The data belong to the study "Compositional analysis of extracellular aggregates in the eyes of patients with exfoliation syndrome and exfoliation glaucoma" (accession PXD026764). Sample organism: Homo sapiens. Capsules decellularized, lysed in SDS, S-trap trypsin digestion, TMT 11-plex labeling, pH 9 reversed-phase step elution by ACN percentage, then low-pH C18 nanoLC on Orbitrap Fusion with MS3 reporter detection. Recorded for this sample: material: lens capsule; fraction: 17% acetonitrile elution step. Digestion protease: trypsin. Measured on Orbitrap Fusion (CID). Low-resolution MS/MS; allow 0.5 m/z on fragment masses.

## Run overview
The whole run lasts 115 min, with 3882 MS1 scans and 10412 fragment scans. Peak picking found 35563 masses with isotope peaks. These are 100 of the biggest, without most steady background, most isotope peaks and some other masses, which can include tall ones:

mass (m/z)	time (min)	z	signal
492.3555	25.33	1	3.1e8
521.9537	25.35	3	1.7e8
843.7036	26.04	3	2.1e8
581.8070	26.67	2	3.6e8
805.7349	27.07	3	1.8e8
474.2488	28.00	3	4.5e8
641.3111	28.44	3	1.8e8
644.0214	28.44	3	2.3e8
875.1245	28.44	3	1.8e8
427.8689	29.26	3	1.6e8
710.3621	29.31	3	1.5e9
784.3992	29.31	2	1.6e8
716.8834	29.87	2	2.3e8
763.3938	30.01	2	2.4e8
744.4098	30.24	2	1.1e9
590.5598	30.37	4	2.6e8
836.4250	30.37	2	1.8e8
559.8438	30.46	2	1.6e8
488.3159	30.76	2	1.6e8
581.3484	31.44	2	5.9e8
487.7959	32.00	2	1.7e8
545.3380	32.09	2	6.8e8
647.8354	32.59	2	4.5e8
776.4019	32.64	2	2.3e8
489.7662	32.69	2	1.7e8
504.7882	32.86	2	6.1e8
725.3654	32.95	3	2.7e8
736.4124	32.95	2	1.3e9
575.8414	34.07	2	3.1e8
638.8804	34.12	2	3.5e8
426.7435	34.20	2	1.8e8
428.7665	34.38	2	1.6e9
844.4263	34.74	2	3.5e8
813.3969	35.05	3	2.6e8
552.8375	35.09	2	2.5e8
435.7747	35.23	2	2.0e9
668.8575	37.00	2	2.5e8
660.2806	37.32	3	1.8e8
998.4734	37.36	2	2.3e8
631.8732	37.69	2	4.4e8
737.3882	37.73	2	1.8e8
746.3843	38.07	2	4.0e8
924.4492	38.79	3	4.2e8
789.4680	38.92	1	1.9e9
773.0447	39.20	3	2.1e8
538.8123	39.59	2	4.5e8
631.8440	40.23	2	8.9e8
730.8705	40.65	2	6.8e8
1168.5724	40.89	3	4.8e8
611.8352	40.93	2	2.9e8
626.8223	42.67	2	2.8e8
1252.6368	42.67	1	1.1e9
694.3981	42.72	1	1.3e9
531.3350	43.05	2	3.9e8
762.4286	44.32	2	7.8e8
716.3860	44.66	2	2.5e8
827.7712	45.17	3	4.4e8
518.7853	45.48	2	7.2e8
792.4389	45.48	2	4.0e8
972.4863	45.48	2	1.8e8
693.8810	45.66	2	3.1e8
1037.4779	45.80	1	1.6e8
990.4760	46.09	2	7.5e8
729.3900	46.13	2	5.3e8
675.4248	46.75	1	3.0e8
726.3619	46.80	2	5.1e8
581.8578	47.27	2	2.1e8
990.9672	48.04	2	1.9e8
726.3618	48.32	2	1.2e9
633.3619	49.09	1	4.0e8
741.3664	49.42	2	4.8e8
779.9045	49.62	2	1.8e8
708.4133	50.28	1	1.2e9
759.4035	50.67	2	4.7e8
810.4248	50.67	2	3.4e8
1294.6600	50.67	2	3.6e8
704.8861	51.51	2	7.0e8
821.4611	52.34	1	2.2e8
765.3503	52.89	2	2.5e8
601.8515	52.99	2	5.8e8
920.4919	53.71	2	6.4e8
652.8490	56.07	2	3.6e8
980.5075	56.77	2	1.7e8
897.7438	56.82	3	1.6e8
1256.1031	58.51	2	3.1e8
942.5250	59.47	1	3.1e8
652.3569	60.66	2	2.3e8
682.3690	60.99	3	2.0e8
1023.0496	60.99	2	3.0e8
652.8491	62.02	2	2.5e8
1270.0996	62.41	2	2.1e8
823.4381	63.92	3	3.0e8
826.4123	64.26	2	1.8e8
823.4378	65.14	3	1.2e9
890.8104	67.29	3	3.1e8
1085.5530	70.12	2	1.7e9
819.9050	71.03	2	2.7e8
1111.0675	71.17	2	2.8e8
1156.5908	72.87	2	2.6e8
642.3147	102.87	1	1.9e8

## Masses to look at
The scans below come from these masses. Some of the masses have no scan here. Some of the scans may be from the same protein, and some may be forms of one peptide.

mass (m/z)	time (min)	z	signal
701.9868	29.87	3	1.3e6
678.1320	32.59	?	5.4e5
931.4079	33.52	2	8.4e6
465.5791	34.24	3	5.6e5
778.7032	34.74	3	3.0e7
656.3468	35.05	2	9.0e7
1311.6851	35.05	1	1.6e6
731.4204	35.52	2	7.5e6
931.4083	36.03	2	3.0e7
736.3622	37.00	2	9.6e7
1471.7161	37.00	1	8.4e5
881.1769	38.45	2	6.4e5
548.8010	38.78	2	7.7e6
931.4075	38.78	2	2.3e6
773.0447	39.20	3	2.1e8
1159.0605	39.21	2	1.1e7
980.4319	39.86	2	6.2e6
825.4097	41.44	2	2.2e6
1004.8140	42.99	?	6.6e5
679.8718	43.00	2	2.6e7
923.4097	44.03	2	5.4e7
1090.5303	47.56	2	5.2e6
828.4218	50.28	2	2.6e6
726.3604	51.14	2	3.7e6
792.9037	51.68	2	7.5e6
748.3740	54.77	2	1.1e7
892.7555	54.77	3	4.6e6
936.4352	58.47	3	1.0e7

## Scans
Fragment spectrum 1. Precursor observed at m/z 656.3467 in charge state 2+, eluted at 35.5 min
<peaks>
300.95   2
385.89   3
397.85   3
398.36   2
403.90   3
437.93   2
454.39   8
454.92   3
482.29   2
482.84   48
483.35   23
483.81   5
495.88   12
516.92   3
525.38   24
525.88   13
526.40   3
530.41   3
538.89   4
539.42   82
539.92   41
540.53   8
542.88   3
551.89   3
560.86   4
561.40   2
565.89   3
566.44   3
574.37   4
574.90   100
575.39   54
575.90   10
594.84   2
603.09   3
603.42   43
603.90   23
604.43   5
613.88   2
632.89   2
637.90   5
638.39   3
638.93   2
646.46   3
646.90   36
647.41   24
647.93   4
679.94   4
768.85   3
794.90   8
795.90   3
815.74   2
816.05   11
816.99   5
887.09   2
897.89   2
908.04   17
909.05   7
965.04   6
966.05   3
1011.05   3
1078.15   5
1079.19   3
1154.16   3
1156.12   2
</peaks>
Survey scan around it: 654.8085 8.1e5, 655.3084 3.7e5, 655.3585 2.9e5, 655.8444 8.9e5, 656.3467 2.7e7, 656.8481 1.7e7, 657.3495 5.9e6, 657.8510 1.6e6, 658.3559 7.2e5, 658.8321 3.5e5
Candidate: (+229.16)-AHNQDLGLAGS
Confidence: 0.99
Marked peaks: {"403.90": "y5", "516.92": "y6", "1011.05": "y10", "437.93": "b2", "551.89": "b3", "679.94": "b4", "794.90": "b5", "908.04": "b6", "454.39": "b6(2+)", "965.04": "b7", "482.84": "b7(2+)", "1078.15": "b8", "539.42": "b8(2+)", "574.90": "b9(2+)", "603.42": "b10(2+)", "385.89": "y5-H2O", "646.90": "p-H2O(2+)", "795.90": "b5+i", "909.05": "b6+i", "966.05": "b7+i", "1079.19": "b8+i"}

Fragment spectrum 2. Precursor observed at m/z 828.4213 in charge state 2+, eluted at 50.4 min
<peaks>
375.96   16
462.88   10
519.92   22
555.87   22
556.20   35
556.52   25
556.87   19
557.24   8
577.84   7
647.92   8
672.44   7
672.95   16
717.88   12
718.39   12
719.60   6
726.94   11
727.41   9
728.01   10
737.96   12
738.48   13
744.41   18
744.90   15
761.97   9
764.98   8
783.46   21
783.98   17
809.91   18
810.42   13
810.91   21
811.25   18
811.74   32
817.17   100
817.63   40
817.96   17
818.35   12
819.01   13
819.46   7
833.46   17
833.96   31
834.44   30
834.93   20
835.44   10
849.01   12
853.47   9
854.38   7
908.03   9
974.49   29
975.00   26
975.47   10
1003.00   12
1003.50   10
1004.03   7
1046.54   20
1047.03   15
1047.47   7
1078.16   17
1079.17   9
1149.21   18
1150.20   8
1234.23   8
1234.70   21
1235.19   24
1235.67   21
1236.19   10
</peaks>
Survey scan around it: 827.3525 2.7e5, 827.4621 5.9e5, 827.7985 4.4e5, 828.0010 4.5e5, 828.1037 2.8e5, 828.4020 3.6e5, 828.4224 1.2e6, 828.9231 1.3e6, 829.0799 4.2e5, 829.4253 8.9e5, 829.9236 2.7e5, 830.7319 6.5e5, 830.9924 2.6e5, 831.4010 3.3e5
Candidate: (+229.16)-AHNQDLGLAGSC(+57.02)LA
Confidence: 0.40
Marked peaks: no ion series assigned

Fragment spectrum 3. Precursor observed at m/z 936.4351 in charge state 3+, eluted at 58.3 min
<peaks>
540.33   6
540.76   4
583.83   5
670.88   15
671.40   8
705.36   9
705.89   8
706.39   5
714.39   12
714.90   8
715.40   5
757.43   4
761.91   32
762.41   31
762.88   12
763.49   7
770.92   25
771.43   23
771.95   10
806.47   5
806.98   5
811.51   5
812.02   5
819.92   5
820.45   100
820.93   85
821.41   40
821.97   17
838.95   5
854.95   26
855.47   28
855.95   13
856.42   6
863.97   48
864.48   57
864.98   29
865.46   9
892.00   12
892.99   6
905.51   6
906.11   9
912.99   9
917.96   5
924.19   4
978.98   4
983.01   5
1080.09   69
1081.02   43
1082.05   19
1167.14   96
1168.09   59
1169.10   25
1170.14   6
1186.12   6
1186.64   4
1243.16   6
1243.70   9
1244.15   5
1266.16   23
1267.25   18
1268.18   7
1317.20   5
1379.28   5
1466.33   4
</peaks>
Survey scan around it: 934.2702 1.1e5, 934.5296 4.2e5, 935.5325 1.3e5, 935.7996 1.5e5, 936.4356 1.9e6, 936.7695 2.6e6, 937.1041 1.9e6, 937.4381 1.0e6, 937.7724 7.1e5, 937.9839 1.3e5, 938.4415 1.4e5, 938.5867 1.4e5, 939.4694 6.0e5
Candidate: (+229.16)-MHTAAGDEGGGQSLVSPGSC(+57.02)LEDFR
Confidence: 0.99
Marked peaks: {"838.95": "y6", "983.01": "y8", "1080.09": "y9", "1167.14": "y10", "1266.16": "y11", "1379.28": "y12", "1466.33": "y13", "854.95": "y16(2+)", "670.88": "b12(2+)", "714.39": "b13(2+)", "770.92": "b14(2+)", "820.45": "b15(2+)", "864.48": "b16(2+)", "1243.70": "b23(2+)", "912.99": "b17(2+) or b7", "1081.02": "y9+i", "1168.09": "y10+i", "1267.25": "y11+i"}

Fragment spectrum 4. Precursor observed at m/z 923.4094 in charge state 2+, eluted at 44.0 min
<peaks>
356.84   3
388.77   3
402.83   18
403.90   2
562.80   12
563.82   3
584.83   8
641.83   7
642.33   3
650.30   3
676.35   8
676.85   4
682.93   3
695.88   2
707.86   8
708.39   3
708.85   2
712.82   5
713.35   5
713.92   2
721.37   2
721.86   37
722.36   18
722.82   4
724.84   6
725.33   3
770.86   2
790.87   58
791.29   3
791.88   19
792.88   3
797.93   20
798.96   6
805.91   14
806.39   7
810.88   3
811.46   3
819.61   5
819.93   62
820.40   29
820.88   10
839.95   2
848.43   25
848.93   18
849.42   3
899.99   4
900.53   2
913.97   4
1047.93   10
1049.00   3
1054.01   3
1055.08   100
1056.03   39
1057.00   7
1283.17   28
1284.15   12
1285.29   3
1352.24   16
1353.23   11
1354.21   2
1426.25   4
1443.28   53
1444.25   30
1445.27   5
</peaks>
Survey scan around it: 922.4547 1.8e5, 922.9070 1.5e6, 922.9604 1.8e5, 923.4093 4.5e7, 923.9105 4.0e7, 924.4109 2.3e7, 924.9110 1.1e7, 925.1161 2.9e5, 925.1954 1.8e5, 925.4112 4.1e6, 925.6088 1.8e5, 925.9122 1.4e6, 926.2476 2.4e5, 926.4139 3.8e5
Candidate: (+229.16)-HSQTDQEPMC(+57.02)PVGM
Confidence: 0.99
Marked peaks: {"402.83": "y4", "562.80": "y5", "790.87": "y7", "1047.93": "y9", "682.93": "b4", "797.93": "b5", "1055.08": "b7", "1283.17": "b9", "1443.28": "b10", "721.86": "b10(2+)", "819.93": "b12(2+)", "848.43": "b13(2+)", "676.85": "y6-NH3", "1426.25": "b10-NH3", "403.90": "y4+i", "563.82": "y5+i", "798.96": "b5+i", "1049.00": "y9+i", "1056.03": "b7+i", "1284.15": "b9+i", "1444.25": "b10+i"}

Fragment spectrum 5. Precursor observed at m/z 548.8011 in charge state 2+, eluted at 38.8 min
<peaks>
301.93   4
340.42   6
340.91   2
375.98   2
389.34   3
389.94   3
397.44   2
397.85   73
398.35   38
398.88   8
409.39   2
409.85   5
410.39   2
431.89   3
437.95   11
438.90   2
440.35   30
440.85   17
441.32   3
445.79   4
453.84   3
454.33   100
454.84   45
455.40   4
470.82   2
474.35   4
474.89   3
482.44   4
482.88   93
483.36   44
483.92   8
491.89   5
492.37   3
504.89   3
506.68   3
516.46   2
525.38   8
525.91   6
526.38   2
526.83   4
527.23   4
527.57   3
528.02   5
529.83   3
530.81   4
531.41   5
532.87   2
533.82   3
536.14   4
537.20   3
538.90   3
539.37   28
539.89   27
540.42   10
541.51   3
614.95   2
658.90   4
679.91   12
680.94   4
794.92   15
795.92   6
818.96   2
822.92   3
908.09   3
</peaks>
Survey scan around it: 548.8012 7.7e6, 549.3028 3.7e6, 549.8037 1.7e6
Compared with scan 1, this peptide measures about 215.09 Da lighter. Shared peaks include that scan's b2, b4, b5, b6, b6(2+) and b7(2+). Shifted by that mass: that scan's y6 to 301.93 (y3 here).
Candidate: (+229.16)-AHNQDLGL
Confidence: 0.90
Marked peaks: {"301.93": "y3", "658.90": "y6", "398.35": "y7(2+)", "437.95": "b2", "679.91": "b4", "794.92": "b5", "397.85": "b5(2+)", "908.09": "b6", "454.33": "b6(2+)", "482.88": "b7(2+)", "409.85": "a2", "539.37": "p-H2O(2+)", "438.90": "b2+i", "680.94": "b4+i"}

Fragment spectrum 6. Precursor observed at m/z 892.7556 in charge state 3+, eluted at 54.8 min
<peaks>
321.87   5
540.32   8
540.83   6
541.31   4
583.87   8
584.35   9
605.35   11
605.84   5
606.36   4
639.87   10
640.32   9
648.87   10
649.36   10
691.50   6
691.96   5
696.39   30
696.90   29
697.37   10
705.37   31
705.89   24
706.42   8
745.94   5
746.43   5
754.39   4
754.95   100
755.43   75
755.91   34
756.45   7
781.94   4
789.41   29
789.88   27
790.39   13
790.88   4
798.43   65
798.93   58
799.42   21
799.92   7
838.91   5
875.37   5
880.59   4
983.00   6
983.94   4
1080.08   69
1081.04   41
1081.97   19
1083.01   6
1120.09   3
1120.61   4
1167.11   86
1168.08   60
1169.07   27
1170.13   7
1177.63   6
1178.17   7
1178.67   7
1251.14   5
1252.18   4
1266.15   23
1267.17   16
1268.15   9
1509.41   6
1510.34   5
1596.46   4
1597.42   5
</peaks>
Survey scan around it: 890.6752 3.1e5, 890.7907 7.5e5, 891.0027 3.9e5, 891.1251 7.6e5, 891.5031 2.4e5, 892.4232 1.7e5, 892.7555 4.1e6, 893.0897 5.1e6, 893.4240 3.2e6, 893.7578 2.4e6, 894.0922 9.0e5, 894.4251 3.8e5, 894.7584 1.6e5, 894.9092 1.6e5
Relative to scan 3, the neutral mass is about 131.04 Da lighter. Shared peaks include that scan's y8, y9, y10 and y11. Moved by the same mass, divided by the ion's charge: that scan's b12(2+) to 605.35 (b11(2+) here), b13(2+) to 649.36 (b12(2+) here), b14(2+) to 705.37 (b13(2+) here), b15(2+) to 754.95 (b14(2+) here).
Candidate: (+229.16)-HTAAGDEGGGQSLVSPGSC(+57.02)LEDFR
Confidence: 0.99
Marked peaks: {"321.87": "y2", "983.00": "y8", "1080.08": "y9", "1167.11": "y10", "584.35": "y10(2+)", "1266.15": "y11", "781.94": "b6", "605.35": "b11(2+)", "649.36": "b12(2+)", "705.37": "b13(2+)", "1509.41": "b14", "754.95": "b14(2+)", "1596.46": "b15", "798.43": "b15(2+)", "1120.09": "b21(2+)", "1177.63": "b22(2+)", "1251.14": "b23(2+)", "639.87": "b12-H2O(2+)", "789.88": "b15-H2O(2+)", "696.90": "b13-H2O(2+) or b13-NH3(2+)", "983.94": "y8+i", "1081.04": "y9+i", "1168.08": "y10+i", "1267.17": "y11+i", "1510.34": "b14+i", "1597.42": "b15+i"}

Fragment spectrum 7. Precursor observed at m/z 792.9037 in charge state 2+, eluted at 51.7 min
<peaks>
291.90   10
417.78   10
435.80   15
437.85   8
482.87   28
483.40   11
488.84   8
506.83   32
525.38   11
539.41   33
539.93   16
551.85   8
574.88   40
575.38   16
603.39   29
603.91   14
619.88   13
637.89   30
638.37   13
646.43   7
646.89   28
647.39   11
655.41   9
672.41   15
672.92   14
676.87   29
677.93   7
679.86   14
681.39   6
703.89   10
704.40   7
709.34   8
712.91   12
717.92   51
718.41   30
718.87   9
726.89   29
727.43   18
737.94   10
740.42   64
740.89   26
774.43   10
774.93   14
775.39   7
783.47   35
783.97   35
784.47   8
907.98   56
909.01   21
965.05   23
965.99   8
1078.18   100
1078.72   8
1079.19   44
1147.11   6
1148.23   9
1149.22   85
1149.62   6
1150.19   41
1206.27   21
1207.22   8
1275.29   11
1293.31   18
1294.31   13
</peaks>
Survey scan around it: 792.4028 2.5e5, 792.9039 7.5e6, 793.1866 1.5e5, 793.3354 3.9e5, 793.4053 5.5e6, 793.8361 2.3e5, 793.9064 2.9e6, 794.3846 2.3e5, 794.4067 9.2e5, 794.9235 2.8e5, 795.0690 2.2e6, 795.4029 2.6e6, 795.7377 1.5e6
Compared with scan 1, the neutral mass is about 273.11 Da heavier. Recurring here: scan 1's b2, b3, b6, b7, b7(2+), b8, b8(2+) and b9(2+). Shifted by that mass: scan 1's y5 to 676.87 (y7 here).
Candidate: (+229.16)-AHNQDLGLAGSC(+57.02)L
Confidence: 0.99
Marked peaks: {"291.90": "y2", "435.80": "y4", "506.83": "y5", "619.88": "y6", "676.87": "y7", "1147.11": "y11", "437.85": "b2", "551.85": "b3", "907.98": "b6", "965.05": "b7", "482.87": "b7(2+)", "1078.18": "b8", "539.41": "b8(2+)", "1149.22": "b9", "574.88": "b9(2+)", "1206.27": "b10", "1293.31": "b11", "417.78": "y4-H2O", "488.84": "y5-H2O", "1275.29": "b11-H2O", "783.97": "p-H2O(2+)", "677.93": "y7+i", "909.01": "b6+i", "965.99": "b7+i", "1207.22": "b10+i", "1294.31": "b11+i"}

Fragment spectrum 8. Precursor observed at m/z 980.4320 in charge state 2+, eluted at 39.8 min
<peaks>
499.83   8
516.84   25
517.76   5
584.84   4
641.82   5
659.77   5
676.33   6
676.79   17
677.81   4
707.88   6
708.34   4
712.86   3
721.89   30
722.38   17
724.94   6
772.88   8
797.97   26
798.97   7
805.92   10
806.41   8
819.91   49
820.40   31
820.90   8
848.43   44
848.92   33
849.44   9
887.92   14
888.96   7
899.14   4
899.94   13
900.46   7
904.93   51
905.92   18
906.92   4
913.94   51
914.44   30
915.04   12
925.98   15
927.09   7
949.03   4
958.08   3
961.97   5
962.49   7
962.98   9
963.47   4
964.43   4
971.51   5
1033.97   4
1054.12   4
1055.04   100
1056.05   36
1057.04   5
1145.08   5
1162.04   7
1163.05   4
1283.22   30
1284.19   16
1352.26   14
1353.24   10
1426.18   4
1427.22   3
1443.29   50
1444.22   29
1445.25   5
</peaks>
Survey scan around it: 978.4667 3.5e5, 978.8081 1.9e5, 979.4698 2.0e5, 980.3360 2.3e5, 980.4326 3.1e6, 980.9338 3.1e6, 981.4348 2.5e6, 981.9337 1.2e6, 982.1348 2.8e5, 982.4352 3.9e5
Against scan 4, the neutral mass is about 114.05 Da heavier. Shared peaks include that scan's b5, b7, b9, b10, b10(2+), b12(2+) and b13(2+). Shifted by that mass: scan 4's y4 to 516.84 (y5 here), y5 to 676.79 (y6 here), y7 to 904.93 (y8 here), y9 to 1162.04 (y10 here).
Candidate: (+229.16)-HSQTDQEPMC(+57.02)PVGMN
Confidence: 0.99
Marked peaks: {"516.84": "y5", "676.79": "y6", "904.93": "y8", "1033.97": "y9", "1162.04": "y10", "797.97": "b5", "925.98": "b6", "1055.04": "b7", "1283.22": "b9", "1443.29": "b10", "721.89": "b10(2+)", "819.91": "b12(2+)", "848.43": "b13(2+)", "913.94": "b14(2+)", "499.83": "y5-NH3", "659.77": "y6-NH3", "887.92": "y8-NH3", "1145.08": "y10-NH3", "1426.18": "b10-NH3", "517.76": "y5+i", "677.81": "y6+i", "798.97": "b5+i", "888.96": "y8-NH3+i", "905.92": "y8+i", "927.09": "b6+i", "1056.05": "b7+i", "1163.05": "y10+i", "1284.19": "b9+i", "1427.22": "b10-NH3+i", "1444.22": "b10+i"}

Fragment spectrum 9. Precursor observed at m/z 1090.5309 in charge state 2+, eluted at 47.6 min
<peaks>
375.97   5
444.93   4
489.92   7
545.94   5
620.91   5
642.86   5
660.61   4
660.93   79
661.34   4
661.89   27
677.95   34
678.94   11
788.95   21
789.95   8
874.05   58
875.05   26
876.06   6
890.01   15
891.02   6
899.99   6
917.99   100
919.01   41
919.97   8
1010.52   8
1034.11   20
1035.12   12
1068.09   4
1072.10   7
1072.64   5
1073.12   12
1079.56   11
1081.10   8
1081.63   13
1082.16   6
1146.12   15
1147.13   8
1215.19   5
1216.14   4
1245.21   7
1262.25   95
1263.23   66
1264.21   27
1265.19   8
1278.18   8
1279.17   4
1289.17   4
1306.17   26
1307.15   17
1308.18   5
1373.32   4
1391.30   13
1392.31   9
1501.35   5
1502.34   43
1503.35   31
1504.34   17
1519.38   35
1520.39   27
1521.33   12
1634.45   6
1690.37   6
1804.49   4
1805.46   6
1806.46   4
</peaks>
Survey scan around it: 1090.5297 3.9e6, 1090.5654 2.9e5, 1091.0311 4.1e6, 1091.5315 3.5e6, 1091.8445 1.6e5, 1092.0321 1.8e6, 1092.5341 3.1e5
Candidate: (+229.16)-SQTDQEPMC(+57.02)PVGMNK(+229.16)
Confidence: 0.99
Marked peaks: {"375.97": "y1", "489.92": "y2", "620.91": "y3", "677.95": "y4", "874.05": "y6", "1034.11": "y7", "1262.25": "y9", "1391.30": "y10", "1519.38": "y11", "1634.45": "y12", "444.93": "b2", "545.94": "b3", "660.93": "b4", "788.95": "b5", "917.99": "b6", "1146.12": "b8", "1306.17": "b9", "1502.34": "b11", "1690.37": "b13", "1804.49": "b14", "1245.21": "y9-NH3", "1373.32": "y10-H2O", "1501.35": "y11-H2O", "642.86": "b4-H2O", "899.99": "b6-H2O", "1289.17": "b9-NH3", "890.01": "a6", "1278.18": "a9", "1081.10": "p-H2O(2+)", "678.94": "y4+i", "789.95": "b5+i", "875.05": "y6+i", "919.01": "b6+i", "1035.12": "y7+i", "1147.13": "b8+i", "1263.23": "y9+i", "1307.15": "b9+i", "1392.31": "y10+i", "1503.35": "b11+i", "1520.39": "y11+i", "1805.46": "b14+i"}

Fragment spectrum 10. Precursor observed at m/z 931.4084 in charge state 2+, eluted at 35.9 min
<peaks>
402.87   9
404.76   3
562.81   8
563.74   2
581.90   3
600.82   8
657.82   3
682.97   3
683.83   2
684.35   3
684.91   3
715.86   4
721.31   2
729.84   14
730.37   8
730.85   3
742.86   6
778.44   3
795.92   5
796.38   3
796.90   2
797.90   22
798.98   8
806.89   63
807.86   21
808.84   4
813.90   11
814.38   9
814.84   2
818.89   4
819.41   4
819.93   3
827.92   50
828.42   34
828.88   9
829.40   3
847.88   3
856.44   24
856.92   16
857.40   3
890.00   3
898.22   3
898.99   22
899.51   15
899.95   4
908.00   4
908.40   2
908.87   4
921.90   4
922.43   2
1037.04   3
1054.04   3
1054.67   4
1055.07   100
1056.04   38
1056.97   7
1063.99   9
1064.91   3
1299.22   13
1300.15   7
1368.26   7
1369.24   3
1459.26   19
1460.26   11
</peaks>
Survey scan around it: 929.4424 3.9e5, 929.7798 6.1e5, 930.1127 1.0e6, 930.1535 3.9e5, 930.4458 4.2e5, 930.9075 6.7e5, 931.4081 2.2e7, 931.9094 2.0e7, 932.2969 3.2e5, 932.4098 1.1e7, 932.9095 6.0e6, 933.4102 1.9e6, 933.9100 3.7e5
Compared with scan 4, the neutral mass is about 16.00 Da heavier. Recurring here: that scan's b4, b5, b7, y4 and y5. Moved by the same mass, divided by the ion's charge: scan 4's b9 to 1299.22, b10 to 1459.26, b10(2+) to 729.84, b12(2+) to 827.92, b13(2+) to 856.44.
Candidate: (+229.16)-HSQTDQEPM(+15.99)C(+57.02)PVGM
Confidence: 0.55
Alternative assignments: (+229.16)-HSQTDQEP(+15.99)MC(+57.02)PVGM (prob. 0.40)
Positional isomers that this scan does not fully resolve.
Marked peaks for the leading candidate: {"402.87": "y4", "562.81": "y5", "806.89": "y7", "1063.99": "y9", "581.90": "b3", "682.97": "b4", "797.90": "b5", "1055.07": "b7", "1299.22": "b9", "1459.26": "b10", "729.84": "b10(2+)", "827.92": "b12(2+)", "856.44": "b13(2+)", "908.00": "b6-H2O", "1037.04": "b7-H2O", "898.22": "a6", "563.74": "y5+i", "798.98": "b5+i", "807.86": "y7+i", "1056.04": "b7+i", "1064.91": "y9+i", "1300.15": "b9+i", "1460.26": "b10+i"}

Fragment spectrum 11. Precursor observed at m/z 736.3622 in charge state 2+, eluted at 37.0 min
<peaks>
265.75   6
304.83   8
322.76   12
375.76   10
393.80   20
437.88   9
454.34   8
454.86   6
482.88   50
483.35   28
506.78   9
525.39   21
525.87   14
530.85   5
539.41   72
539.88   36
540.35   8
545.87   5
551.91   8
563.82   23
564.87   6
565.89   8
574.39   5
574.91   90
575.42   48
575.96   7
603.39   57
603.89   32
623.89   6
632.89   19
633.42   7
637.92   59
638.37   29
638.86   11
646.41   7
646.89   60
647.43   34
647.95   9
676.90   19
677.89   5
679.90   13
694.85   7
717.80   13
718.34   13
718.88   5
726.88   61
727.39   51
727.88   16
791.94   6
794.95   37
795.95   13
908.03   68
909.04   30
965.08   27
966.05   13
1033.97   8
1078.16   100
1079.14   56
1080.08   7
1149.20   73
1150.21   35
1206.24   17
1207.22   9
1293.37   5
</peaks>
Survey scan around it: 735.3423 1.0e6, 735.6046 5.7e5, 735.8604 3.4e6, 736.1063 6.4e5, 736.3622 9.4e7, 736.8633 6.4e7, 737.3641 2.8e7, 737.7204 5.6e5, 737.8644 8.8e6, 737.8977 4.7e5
Against scan 7, the neutral mass is about 113.08 Da lighter. Shared peaks include that scan's b7, b7(2+), b8, b8(2+), b9, b9(2+), b10 and b11. Moved by the same mass: scan 7's y4 to 322.76 (y3 here), y5 to 393.80 (y4 here), y6 to 506.78 (y5 here), y7 to 563.82 (y6 here), y11 to 1033.97 (y10 here).
Candidate: (+229.16)-AHNQDLGLAGSC(+57.02)
Confidence: 0.99
Marked peaks: {"265.75": "y2", "322.76": "y3", "393.80": "y4", "506.78": "y5", "563.82": "y6", "676.90": "y7", "791.94": "y8", "1033.97": "y10", "437.88": "b2", "551.91": "b3", "679.90": "b4", "794.95": "b5", "908.03": "b6", "454.34": "b6(2+)", "965.08": "b7", "482.88": "b7(2+)", "1078.16": "b8", "539.41": "b8(2+)", "1149.20": "b9", "574.91": "b9(2+)", "1206.24": "b10", "1293.37": "b11", "304.83": "y3-H2O", "375.76": "y4-H2O", "545.87": "y6-H2O", "726.88": "p-H2O(2+)", "564.87": "y6+i", "677.89": "y7+i", "795.95": "b5+i", "909.04": "b6+i", "966.05": "b7+i", "1079.14": "b8+i", "1150.21": "b9+i", "1207.22": "b10+i"}

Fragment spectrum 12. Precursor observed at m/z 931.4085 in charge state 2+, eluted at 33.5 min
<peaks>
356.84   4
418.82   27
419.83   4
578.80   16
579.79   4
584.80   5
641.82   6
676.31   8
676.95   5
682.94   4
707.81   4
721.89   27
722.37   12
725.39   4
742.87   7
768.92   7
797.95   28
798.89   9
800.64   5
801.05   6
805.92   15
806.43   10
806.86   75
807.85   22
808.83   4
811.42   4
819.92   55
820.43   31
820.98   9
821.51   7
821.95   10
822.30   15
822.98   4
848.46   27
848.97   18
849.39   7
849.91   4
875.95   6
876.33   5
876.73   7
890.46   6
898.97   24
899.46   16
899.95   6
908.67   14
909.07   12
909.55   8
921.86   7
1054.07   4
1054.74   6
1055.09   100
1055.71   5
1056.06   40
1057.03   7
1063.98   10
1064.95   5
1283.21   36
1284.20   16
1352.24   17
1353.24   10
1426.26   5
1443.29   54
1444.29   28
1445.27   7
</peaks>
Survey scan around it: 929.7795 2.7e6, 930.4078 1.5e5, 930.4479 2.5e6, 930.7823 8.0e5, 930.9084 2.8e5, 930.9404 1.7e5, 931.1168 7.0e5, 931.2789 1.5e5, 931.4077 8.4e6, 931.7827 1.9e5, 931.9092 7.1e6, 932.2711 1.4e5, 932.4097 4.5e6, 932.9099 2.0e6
Compared with scan 4, the neutral mass is about 16.00 Da heavier. Recurring here: scan 4's b4, b5, b7, b9, b10, b10(2+), b12(2+) and b13(2+). Shifted by that mass: scan 4's y4 to 418.82, y5 to 578.80, y7 to 806.86, y9 to 1063.98.
Candidate: (+229.16)-HSQTDQEPMC(+57.02)PVGM(+15.99)
Confidence: 0.95
Marked peaks: {"418.82": "y4", "578.80": "y5", "806.86": "y7", "1063.98": "y9", "682.94": "b4", "797.95": "b5", "1055.09": "b7", "1283.21": "b9", "1443.29": "b10", "721.89": "b10(2+)", "819.92": "b12(2+)", "848.46": "b13(2+)", "909.07": "b6-NH3", "1426.26": "b10-NH3", "419.83": "y4+i", "579.79": "y5+i", "798.89": "b5+i", "807.85": "y7+i", "1064.95": "y9+i", "1284.20": "b9+i", "1444.29": "b10+i"}

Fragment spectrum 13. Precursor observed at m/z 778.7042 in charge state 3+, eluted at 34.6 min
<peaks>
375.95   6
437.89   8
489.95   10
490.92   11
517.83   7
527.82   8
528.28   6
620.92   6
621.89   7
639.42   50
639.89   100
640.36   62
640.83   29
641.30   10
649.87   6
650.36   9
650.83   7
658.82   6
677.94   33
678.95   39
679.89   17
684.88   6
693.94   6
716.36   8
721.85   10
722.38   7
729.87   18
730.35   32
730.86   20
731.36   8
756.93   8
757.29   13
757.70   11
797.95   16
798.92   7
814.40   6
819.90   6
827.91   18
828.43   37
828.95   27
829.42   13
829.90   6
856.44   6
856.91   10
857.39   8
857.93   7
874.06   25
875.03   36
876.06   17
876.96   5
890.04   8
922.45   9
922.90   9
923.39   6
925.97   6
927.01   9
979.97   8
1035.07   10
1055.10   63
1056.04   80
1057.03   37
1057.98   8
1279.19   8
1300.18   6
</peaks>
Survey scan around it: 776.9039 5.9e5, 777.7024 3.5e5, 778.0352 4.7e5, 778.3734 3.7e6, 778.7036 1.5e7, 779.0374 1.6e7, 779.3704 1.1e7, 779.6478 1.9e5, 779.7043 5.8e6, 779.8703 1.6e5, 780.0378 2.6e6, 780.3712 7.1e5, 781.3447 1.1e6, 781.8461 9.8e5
Relative to scan 12, this peptide measures about 472.29 Da heavier. Shared peaks include scan 12's b5 and b7. Moved by the same mass: that scan's y7 to 1279.19 (y9 here).
Candidate: (+229.16)-HSQTDQEPM(+15.99)C(+57.02)PVGMN(+0.98)K(+229.16)
Confidence: 0.60
Alternative assignments: (+229.16)-HSQTDQEP(+15.99)MC(+57.02)PVGMN(+0.98)K(+229.16) (prob. 0.20); (+229.16)-HSQTDQ(+0.98)EPM(+15.99)C(+57.02)PVGMNK(+229.16) (prob. 0.05)
Positional isomers that this scan does not fully resolve.
Marked peaks for the leading candidate: {"375.95": "y1", "490.92": "y2", "621.89": "y3", "678.95": "y4", "875.03": "y6", "437.89": "y6(2+)", "1035.07": "y7", "1279.19": "y9", "639.89": "y9(2+)", "797.95": "b5", "925.97": "b6", "1055.10": "b7", "650.36": "b9(2+)", "730.35": "b10(2+)", "828.43": "b12(2+)", "856.91": "b13(2+)", "922.45": "b14(2+)", "679.89": "y4+i", "798.92": "b5+i", "876.06": "y6+i"}

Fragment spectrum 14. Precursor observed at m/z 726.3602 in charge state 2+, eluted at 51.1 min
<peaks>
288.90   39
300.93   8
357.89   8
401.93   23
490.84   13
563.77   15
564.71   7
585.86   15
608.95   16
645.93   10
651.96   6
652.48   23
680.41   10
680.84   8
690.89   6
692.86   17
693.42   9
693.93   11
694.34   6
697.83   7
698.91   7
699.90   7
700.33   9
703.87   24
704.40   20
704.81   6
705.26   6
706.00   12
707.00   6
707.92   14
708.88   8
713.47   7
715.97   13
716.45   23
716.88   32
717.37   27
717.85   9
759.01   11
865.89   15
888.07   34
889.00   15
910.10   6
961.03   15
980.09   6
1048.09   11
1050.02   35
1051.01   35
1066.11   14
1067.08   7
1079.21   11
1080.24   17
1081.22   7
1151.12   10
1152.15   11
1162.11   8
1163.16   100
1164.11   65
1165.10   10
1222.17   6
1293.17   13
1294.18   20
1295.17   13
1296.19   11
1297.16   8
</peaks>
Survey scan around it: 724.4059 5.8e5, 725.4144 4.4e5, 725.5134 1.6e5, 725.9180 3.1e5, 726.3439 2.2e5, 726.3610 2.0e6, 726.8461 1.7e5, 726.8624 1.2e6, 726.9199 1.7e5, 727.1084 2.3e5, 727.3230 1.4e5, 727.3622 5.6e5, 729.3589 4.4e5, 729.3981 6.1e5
Candidate: (+229.16)-ATPFIEC(+57.02)N(+0.98)GGR
Confidence: 0.90
Marked peaks: {"288.90": "y3", "563.77": "y5", "692.86": "y6", "1050.02": "y9", "1151.12": "y10", "300.93": "b1", "401.93": "b2", "645.93": "b4", "759.01": "b5", "888.07": "b6", "1048.09": "b7", "1163.16": "b8", "716.88": "p-H2O(2+)", "564.71": "y5+i", "889.00": "b6+i", "1164.11": "b8+i"}

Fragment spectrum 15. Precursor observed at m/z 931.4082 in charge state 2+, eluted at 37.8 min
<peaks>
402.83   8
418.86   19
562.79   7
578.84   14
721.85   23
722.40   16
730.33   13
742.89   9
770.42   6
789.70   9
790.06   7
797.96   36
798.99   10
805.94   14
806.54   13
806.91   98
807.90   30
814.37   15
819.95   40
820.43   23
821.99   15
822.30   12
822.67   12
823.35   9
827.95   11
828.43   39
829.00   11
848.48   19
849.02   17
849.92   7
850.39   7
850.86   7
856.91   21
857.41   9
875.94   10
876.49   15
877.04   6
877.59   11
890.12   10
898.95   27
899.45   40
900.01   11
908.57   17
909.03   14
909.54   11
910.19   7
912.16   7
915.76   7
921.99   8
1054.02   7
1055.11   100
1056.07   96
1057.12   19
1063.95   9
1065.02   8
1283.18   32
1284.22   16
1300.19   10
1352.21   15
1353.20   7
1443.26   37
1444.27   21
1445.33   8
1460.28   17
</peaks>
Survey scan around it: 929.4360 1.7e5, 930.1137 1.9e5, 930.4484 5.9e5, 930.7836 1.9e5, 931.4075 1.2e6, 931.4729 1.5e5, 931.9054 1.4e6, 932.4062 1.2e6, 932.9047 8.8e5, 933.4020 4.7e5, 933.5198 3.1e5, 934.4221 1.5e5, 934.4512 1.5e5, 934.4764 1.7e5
Candidate: (+229.16)-HSQTDQEPMC(+57.02)PVGM(+15.99)
Confidence: 0.45
Alternative assignments: (+229.16)-HSQTDQEPMC(+57.02)P(+15.99)VGM (prob. 0.40); (+229.16)-HSQTDQEPM(+15.99)C(+57.02)PVGM (prob. 0.10)
Positional isomers that this scan does not fully resolve.
Marked peaks for the leading candidate: {"418.86": "y4", "578.84": "y5", "806.91": "y7", "1063.95": "y9", "797.96": "b5", "1055.11": "b7", "1283.18": "b9", "1443.26": "b10", "770.42": "b11(2+)", "819.95": "b12(2+)", "909.03": "b6-NH3", "921.99": "p-H2O(2+)", "798.99": "b5+i", "807.90": "y7+i", "1065.02": "y9+i", "1284.22": "b9+i", "1444.27": "b10+i"}

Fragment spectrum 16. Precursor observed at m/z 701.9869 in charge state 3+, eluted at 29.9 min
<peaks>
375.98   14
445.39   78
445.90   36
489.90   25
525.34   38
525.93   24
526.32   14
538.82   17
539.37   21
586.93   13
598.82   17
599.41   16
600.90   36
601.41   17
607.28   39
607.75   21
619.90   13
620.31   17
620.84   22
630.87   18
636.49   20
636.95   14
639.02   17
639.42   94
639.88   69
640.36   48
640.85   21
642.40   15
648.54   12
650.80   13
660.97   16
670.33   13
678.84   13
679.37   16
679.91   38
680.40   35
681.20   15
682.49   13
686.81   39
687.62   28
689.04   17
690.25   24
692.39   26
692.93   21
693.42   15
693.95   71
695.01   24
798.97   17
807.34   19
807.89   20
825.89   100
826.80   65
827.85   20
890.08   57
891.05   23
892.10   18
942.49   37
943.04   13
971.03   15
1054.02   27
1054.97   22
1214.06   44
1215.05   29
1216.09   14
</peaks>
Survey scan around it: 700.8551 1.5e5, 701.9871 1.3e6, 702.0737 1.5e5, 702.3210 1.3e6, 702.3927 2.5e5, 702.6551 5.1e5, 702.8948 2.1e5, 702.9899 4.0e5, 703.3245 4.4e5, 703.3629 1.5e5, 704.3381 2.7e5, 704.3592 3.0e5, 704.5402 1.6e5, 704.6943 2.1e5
Candidate: HSQTDQEPMC(+57.02)PVGM(+15.99)NK(+229.16)
Confidence: 0.60
Marked peaks: {"375.98": "y1", "489.90": "y2", "636.95": "y3", "693.95": "y4", "890.08": "y6", "445.39": "y6(2+)", "525.34": "y7(2+)", "639.42": "y9(2+)", "1054.02": "b9", "1214.06": "b10", "607.28": "b10(2+)", "807.34": "b14(2+)", "678.84": "b6-H2O", "679.91": "b6-NH3", "825.89": "b7 or y12(2+)", "695.01": "y4+i", "891.05": "y6+i", "1054.97": "b9+i", "1215.05": "b10+i"}

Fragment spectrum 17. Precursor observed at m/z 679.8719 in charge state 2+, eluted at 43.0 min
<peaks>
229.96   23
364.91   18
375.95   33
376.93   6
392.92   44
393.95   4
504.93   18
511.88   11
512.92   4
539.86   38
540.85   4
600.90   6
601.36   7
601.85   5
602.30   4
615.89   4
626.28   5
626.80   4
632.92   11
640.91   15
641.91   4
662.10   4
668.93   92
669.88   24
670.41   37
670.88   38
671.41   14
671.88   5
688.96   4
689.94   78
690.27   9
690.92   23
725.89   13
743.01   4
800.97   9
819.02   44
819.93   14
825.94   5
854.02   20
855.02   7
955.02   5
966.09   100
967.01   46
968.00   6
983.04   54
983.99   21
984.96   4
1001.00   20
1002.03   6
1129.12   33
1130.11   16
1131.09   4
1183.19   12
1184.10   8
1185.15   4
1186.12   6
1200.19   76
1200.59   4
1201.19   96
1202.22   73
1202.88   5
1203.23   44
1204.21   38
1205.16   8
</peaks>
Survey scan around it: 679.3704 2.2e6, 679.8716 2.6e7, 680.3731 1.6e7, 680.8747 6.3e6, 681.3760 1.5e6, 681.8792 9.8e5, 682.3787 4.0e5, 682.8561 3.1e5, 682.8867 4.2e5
Candidate: (+229.16)-YFEGQEK(+229.16)
Confidence: 0.98
Marked peaks: {"375.95": "y1", "504.93": "y2", "632.92": "y3", "689.94": "y4", "819.02": "y5", "966.09": "y6", "392.92": "b1", "539.86": "b2", "668.93": "b3", "725.89": "b4", "854.02": "b5", "983.04": "b6", "615.89": "y3-NH3", "800.97": "y5-H2O", "364.91": "a1", "511.88": "a2", "640.91": "a3", "955.02": "a6", "670.88": "p-H2O(2+)", "376.93": "y1+i", "393.95": "b1+i", "540.85": "b2+i", "669.88": "b3+i", "819.93": "y5+i", "855.02": "b5+i", "967.01": "y6+i", "983.99": "b6+i"}

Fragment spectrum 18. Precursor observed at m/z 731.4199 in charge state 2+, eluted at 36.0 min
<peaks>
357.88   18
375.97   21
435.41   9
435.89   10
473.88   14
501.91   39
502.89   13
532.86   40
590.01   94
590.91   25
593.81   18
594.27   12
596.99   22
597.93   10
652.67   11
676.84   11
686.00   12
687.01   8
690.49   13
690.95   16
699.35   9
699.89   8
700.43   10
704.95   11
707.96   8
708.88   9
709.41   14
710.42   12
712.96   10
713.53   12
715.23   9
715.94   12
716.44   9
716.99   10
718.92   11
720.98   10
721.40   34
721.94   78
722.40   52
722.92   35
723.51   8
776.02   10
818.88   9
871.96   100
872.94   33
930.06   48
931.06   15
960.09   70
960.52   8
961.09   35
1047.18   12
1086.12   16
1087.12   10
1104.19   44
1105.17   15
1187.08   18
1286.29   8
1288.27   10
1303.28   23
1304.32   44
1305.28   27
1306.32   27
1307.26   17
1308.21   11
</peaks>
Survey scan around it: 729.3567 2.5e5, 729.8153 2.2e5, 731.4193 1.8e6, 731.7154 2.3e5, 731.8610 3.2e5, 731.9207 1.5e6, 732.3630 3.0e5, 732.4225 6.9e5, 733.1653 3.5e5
Candidate: (+229.16)-QGSPSADTLK(+229.16)
Confidence: 0.95
Marked peaks: {"375.97": "y1", "590.01": "y3", "704.95": "y4", "776.02": "y5", "960.09": "y7", "1047.18": "y8", "1104.19": "y9", "357.88": "b1", "501.91": "b3", "686.00": "b5", "871.96": "b7", "1086.12": "b9", "473.88": "a3", "721.94": "p-H2O(2+)", "502.89": "b3+i", "590.91": "y3+i", "872.94": "b7+i", "1087.12": "b9+i", "1105.17": "y9+i"}

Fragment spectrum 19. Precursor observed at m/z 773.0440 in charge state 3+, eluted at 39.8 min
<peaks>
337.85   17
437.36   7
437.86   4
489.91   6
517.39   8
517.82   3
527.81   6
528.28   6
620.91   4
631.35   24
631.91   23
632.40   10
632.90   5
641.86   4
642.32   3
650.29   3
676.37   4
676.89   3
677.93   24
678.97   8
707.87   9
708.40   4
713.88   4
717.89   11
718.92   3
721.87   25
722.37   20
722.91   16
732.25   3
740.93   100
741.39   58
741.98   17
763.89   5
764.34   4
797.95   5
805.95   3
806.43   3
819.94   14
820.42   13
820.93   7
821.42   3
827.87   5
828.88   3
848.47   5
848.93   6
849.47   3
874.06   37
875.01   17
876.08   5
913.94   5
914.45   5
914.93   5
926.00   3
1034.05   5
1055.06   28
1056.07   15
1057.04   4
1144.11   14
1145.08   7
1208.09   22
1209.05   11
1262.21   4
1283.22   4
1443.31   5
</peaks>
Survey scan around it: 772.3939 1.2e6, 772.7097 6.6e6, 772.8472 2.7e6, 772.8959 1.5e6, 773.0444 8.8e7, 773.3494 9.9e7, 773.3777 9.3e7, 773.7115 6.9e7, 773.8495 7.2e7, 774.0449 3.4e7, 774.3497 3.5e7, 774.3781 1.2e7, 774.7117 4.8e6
Compared with scan 9, the neutral mass is about 137.06 Da heavier. Recurring here: scan 9's y2, y3, y4, y6 and y9. Moved by the same mass: scan 9's b4 to 797.95 (b5 here), b5 to 926.00 (b6 here), b6 to 1055.06 (b7 here), b8 to 1283.22 (b9 here), b9 to 1443.31 (b10 here).
Candidate: (+229.16)-HSQTDQEPMC(+57.02)PVGMNK(+229.16)
Confidence: 0.99
Marked peaks: {"489.91": "y2", "620.91": "y3", "677.93": "y4", "874.06": "y6", "517.39": "y7(2+)", "1262.21": "y9", "631.35": "y9(2+)", "797.95": "b5", "926.00": "b6", "1055.06": "b7", "1283.22": "b9", "1443.31": "b10", "721.87": "b10(2+)", "819.94": "b12(2+)", "848.47": "b13(2+)", "678.97": "y4+i", "875.01": "y6+i", "1056.07": "b7+i"}

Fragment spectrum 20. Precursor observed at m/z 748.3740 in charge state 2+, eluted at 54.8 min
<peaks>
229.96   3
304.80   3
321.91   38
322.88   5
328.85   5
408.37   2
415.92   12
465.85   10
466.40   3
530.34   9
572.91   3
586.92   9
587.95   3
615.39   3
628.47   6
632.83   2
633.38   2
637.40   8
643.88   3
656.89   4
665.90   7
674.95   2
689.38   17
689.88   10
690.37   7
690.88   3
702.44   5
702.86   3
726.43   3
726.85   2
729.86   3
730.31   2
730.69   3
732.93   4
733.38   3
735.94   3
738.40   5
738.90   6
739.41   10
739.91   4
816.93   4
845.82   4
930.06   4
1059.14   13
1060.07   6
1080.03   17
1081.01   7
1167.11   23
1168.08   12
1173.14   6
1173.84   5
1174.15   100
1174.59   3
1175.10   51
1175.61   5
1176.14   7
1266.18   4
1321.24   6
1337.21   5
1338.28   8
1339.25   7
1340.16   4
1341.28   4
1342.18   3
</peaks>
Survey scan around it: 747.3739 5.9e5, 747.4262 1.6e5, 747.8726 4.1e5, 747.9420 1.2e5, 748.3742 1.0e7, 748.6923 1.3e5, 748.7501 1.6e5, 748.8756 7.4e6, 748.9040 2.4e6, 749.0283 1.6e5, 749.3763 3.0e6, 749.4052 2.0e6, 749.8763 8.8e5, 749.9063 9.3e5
Against scan 6, the neutral mass is about 1180.51 Da lighter. The two peak together, so the shorter may have broken off the longer in the ion source. The peaks in common include that scan's y2, y9 and y10. Shifted by that mass: scan 6's b14 to 328.85 (b1 here), b15 to 415.92 (b2 here).
Candidate: (+229.16)-VSPGSC(+57.02)LEDFR
Confidence: 0.99
Marked peaks: {"321.91": "y2", "1080.03": "y9", "1167.11": "y10", "328.85": "b1", "415.92": "b2", "656.89": "b5", "816.93": "b6", "930.06": "b7", "1059.14": "b8", "1174.15": "b9", "1321.24": "b10", "304.80": "y2-NH3", "1060.07": "b8+i", "1081.01": "y9+i", "1168.08": "y10+i"}

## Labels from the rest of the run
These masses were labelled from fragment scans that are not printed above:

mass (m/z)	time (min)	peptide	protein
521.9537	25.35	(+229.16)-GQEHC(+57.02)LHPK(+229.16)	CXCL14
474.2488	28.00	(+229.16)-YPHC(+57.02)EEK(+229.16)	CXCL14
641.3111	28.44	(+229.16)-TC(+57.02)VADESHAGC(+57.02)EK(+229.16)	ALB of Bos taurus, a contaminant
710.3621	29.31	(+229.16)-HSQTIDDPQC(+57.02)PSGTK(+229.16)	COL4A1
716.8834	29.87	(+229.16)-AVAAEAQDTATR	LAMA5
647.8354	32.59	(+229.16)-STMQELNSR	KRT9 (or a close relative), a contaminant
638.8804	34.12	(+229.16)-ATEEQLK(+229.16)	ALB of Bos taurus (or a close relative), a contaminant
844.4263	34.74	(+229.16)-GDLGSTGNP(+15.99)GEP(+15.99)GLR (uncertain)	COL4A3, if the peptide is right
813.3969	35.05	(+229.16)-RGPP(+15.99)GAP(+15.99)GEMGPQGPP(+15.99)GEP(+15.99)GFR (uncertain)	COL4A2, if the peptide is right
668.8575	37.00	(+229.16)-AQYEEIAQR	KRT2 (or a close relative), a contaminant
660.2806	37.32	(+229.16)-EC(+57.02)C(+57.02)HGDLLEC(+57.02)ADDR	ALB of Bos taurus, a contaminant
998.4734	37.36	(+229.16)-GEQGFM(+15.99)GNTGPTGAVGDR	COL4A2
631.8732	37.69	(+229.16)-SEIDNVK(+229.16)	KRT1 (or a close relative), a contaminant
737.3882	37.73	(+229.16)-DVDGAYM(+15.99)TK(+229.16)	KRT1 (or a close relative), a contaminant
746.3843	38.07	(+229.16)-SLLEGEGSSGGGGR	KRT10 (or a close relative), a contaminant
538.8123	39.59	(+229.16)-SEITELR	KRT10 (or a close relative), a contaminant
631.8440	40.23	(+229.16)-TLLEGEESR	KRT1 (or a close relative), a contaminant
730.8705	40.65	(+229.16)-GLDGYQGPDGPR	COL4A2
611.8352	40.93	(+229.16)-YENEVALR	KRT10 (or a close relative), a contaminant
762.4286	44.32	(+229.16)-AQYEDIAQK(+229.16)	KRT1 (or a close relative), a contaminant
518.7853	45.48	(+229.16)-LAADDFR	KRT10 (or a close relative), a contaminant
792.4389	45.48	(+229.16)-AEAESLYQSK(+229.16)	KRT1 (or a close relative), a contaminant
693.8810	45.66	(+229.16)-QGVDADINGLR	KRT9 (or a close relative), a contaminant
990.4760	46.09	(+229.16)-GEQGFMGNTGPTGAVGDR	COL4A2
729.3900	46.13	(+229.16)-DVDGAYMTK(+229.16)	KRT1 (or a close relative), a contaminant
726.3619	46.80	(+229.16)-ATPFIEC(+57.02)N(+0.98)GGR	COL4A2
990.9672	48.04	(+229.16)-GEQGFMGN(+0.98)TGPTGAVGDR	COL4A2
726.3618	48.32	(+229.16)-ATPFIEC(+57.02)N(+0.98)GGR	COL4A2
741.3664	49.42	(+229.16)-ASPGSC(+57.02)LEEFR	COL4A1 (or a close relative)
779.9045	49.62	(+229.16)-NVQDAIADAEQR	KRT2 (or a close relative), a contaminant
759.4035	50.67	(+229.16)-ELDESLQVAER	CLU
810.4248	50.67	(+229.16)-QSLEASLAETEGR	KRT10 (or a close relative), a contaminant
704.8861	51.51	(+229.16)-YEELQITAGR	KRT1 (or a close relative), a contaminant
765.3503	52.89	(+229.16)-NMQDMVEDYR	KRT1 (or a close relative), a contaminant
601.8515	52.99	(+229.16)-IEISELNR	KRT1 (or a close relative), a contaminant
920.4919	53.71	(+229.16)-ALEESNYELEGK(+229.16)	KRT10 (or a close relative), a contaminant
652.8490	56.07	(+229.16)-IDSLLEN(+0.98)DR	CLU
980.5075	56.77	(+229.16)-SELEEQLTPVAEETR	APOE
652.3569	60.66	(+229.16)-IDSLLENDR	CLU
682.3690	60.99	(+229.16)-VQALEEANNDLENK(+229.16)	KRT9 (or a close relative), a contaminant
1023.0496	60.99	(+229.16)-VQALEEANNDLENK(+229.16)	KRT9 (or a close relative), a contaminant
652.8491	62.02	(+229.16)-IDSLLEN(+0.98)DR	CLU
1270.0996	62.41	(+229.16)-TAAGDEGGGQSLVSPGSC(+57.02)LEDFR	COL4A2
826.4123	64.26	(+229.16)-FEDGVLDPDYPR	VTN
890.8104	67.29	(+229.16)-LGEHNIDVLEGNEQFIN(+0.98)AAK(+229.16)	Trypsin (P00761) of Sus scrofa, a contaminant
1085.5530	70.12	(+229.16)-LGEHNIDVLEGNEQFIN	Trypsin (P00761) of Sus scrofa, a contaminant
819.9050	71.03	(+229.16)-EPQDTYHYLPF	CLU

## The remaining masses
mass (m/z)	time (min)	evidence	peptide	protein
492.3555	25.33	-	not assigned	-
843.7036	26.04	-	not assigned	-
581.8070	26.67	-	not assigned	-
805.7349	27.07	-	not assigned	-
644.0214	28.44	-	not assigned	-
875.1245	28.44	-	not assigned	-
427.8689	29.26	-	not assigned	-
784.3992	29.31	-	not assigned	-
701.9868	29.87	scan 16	HSQTDQEPMC(+57.02)PVGM(+15.99)NK(+229.16) (uncertain)	COL4A2, if the peptide is right
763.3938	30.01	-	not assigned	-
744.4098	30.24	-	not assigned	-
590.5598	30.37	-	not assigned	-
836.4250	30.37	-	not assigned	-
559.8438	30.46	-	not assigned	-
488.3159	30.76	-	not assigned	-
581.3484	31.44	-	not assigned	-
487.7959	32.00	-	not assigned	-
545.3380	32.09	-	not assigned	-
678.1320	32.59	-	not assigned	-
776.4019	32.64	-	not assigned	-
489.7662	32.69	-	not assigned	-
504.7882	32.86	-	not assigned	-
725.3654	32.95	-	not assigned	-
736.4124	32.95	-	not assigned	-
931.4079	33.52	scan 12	(+229.16)-HSQTDQEPMC(+57.02)PVGM(+15.99)	COL4A2
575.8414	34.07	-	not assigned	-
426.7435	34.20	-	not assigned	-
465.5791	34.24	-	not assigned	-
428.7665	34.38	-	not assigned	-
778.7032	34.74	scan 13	(+229.16)-HSQTDQEPM(+15.99)C(+57.02)PVGMN(+0.98)K(+229.16) (site uncertain)	COL4A2
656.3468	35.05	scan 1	(+229.16)-AHNQDLGLAGS	COL4A2 (or a close relative)
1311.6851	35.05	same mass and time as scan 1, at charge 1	(+229.16)-AHNQDLGLAGS	COL4A2 (or a close relative)
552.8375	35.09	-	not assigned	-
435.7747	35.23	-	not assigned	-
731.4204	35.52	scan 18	(+229.16)-QGSPSADTLK(+229.16)	COL4A2
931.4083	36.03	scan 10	(+229.16)-HSQTDQEPM(+15.99)C(+57.02)PVGM (site uncertain)	COL4A2
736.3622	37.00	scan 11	(+229.16)-AHNQDLGLAGSC(+57.02)	COL4A2 (or a close relative)
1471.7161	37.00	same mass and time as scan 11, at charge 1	(+229.16)-AHNQDLGLAGSC(+57.02)	COL4A2 (or a close relative)
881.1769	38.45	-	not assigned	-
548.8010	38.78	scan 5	(+229.16)-AHNQDLGL	COL4A2 (or a close relative)
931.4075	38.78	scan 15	(+229.16)-HSQTDQEPMC(+57.02)PVGM(+15.99) (site uncertain)	COL4A2
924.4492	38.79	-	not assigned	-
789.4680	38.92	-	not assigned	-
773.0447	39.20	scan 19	(+229.16)-HSQTDQEPMC(+57.02)PVGMNK(+229.16)	COL4A2
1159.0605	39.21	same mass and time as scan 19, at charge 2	(+229.16)-HSQTDQEPMC(+57.02)PVGMNK(+229.16)	COL4A2
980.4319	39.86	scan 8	(+229.16)-HSQTDQEPMC(+57.02)PVGMN	COL4A2
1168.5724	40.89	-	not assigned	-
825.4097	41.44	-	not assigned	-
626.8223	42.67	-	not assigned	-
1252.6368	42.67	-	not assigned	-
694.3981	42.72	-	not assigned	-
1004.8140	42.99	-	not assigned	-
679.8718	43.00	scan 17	(+229.16)-YFEGQEK(+229.16)	COL4A2
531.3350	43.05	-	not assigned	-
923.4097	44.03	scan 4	(+229.16)-HSQTDQEPMC(+57.02)PVGM	COL4A2
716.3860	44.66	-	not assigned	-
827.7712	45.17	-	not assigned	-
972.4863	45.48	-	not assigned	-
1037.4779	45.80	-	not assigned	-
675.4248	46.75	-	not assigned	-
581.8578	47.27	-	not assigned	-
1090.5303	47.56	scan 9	(+229.16)-SQTDQEPMC(+57.02)PVGMNK(+229.16)	COL4A2
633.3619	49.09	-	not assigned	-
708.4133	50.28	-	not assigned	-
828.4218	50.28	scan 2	(+229.16)-AHNQDLGLAGSC(+57.02)LA (only a guess)	COL4A2, if the peptide is right
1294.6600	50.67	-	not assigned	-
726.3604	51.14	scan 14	(+229.16)-ATPFIEC(+57.02)N(+0.98)GGR	COL4A2
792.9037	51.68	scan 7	(+229.16)-AHNQDLGLAGSC(+57.02)L	COL4A2 (or a close relative)
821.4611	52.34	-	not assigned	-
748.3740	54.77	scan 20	(+229.16)-VSPGSC(+57.02)LEDFR	COL4A2 (or a close relative)
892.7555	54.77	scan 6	(+229.16)-HTAAGDEGGGQSLVSPGSC(+57.02)LEDFR	COL4A2
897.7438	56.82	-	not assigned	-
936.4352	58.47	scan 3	(+229.16)-MHTAAGDEGGGQSLVSPGSC(+57.02)LEDFR	COL4A2
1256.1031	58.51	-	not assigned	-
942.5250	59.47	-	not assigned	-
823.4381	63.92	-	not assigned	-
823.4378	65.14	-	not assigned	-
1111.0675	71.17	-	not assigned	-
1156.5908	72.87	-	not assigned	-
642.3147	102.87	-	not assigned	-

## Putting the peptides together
- Scans 1, 3, 4, 5, 6, 7, 8, 9, 10, 11, 12, 13, 14, 15, 17, 18, 19 and 20: 14 peptides of Collagen alpha-2(IV) chain (COL4A2, P08572). These scans cover residues 1495-1510, 1519-1538, 1627-1662 and 1685-1694 of its 1712 residues. 5 of the peptides could also come from a close relative. Scans 2 and 16 may belong here too.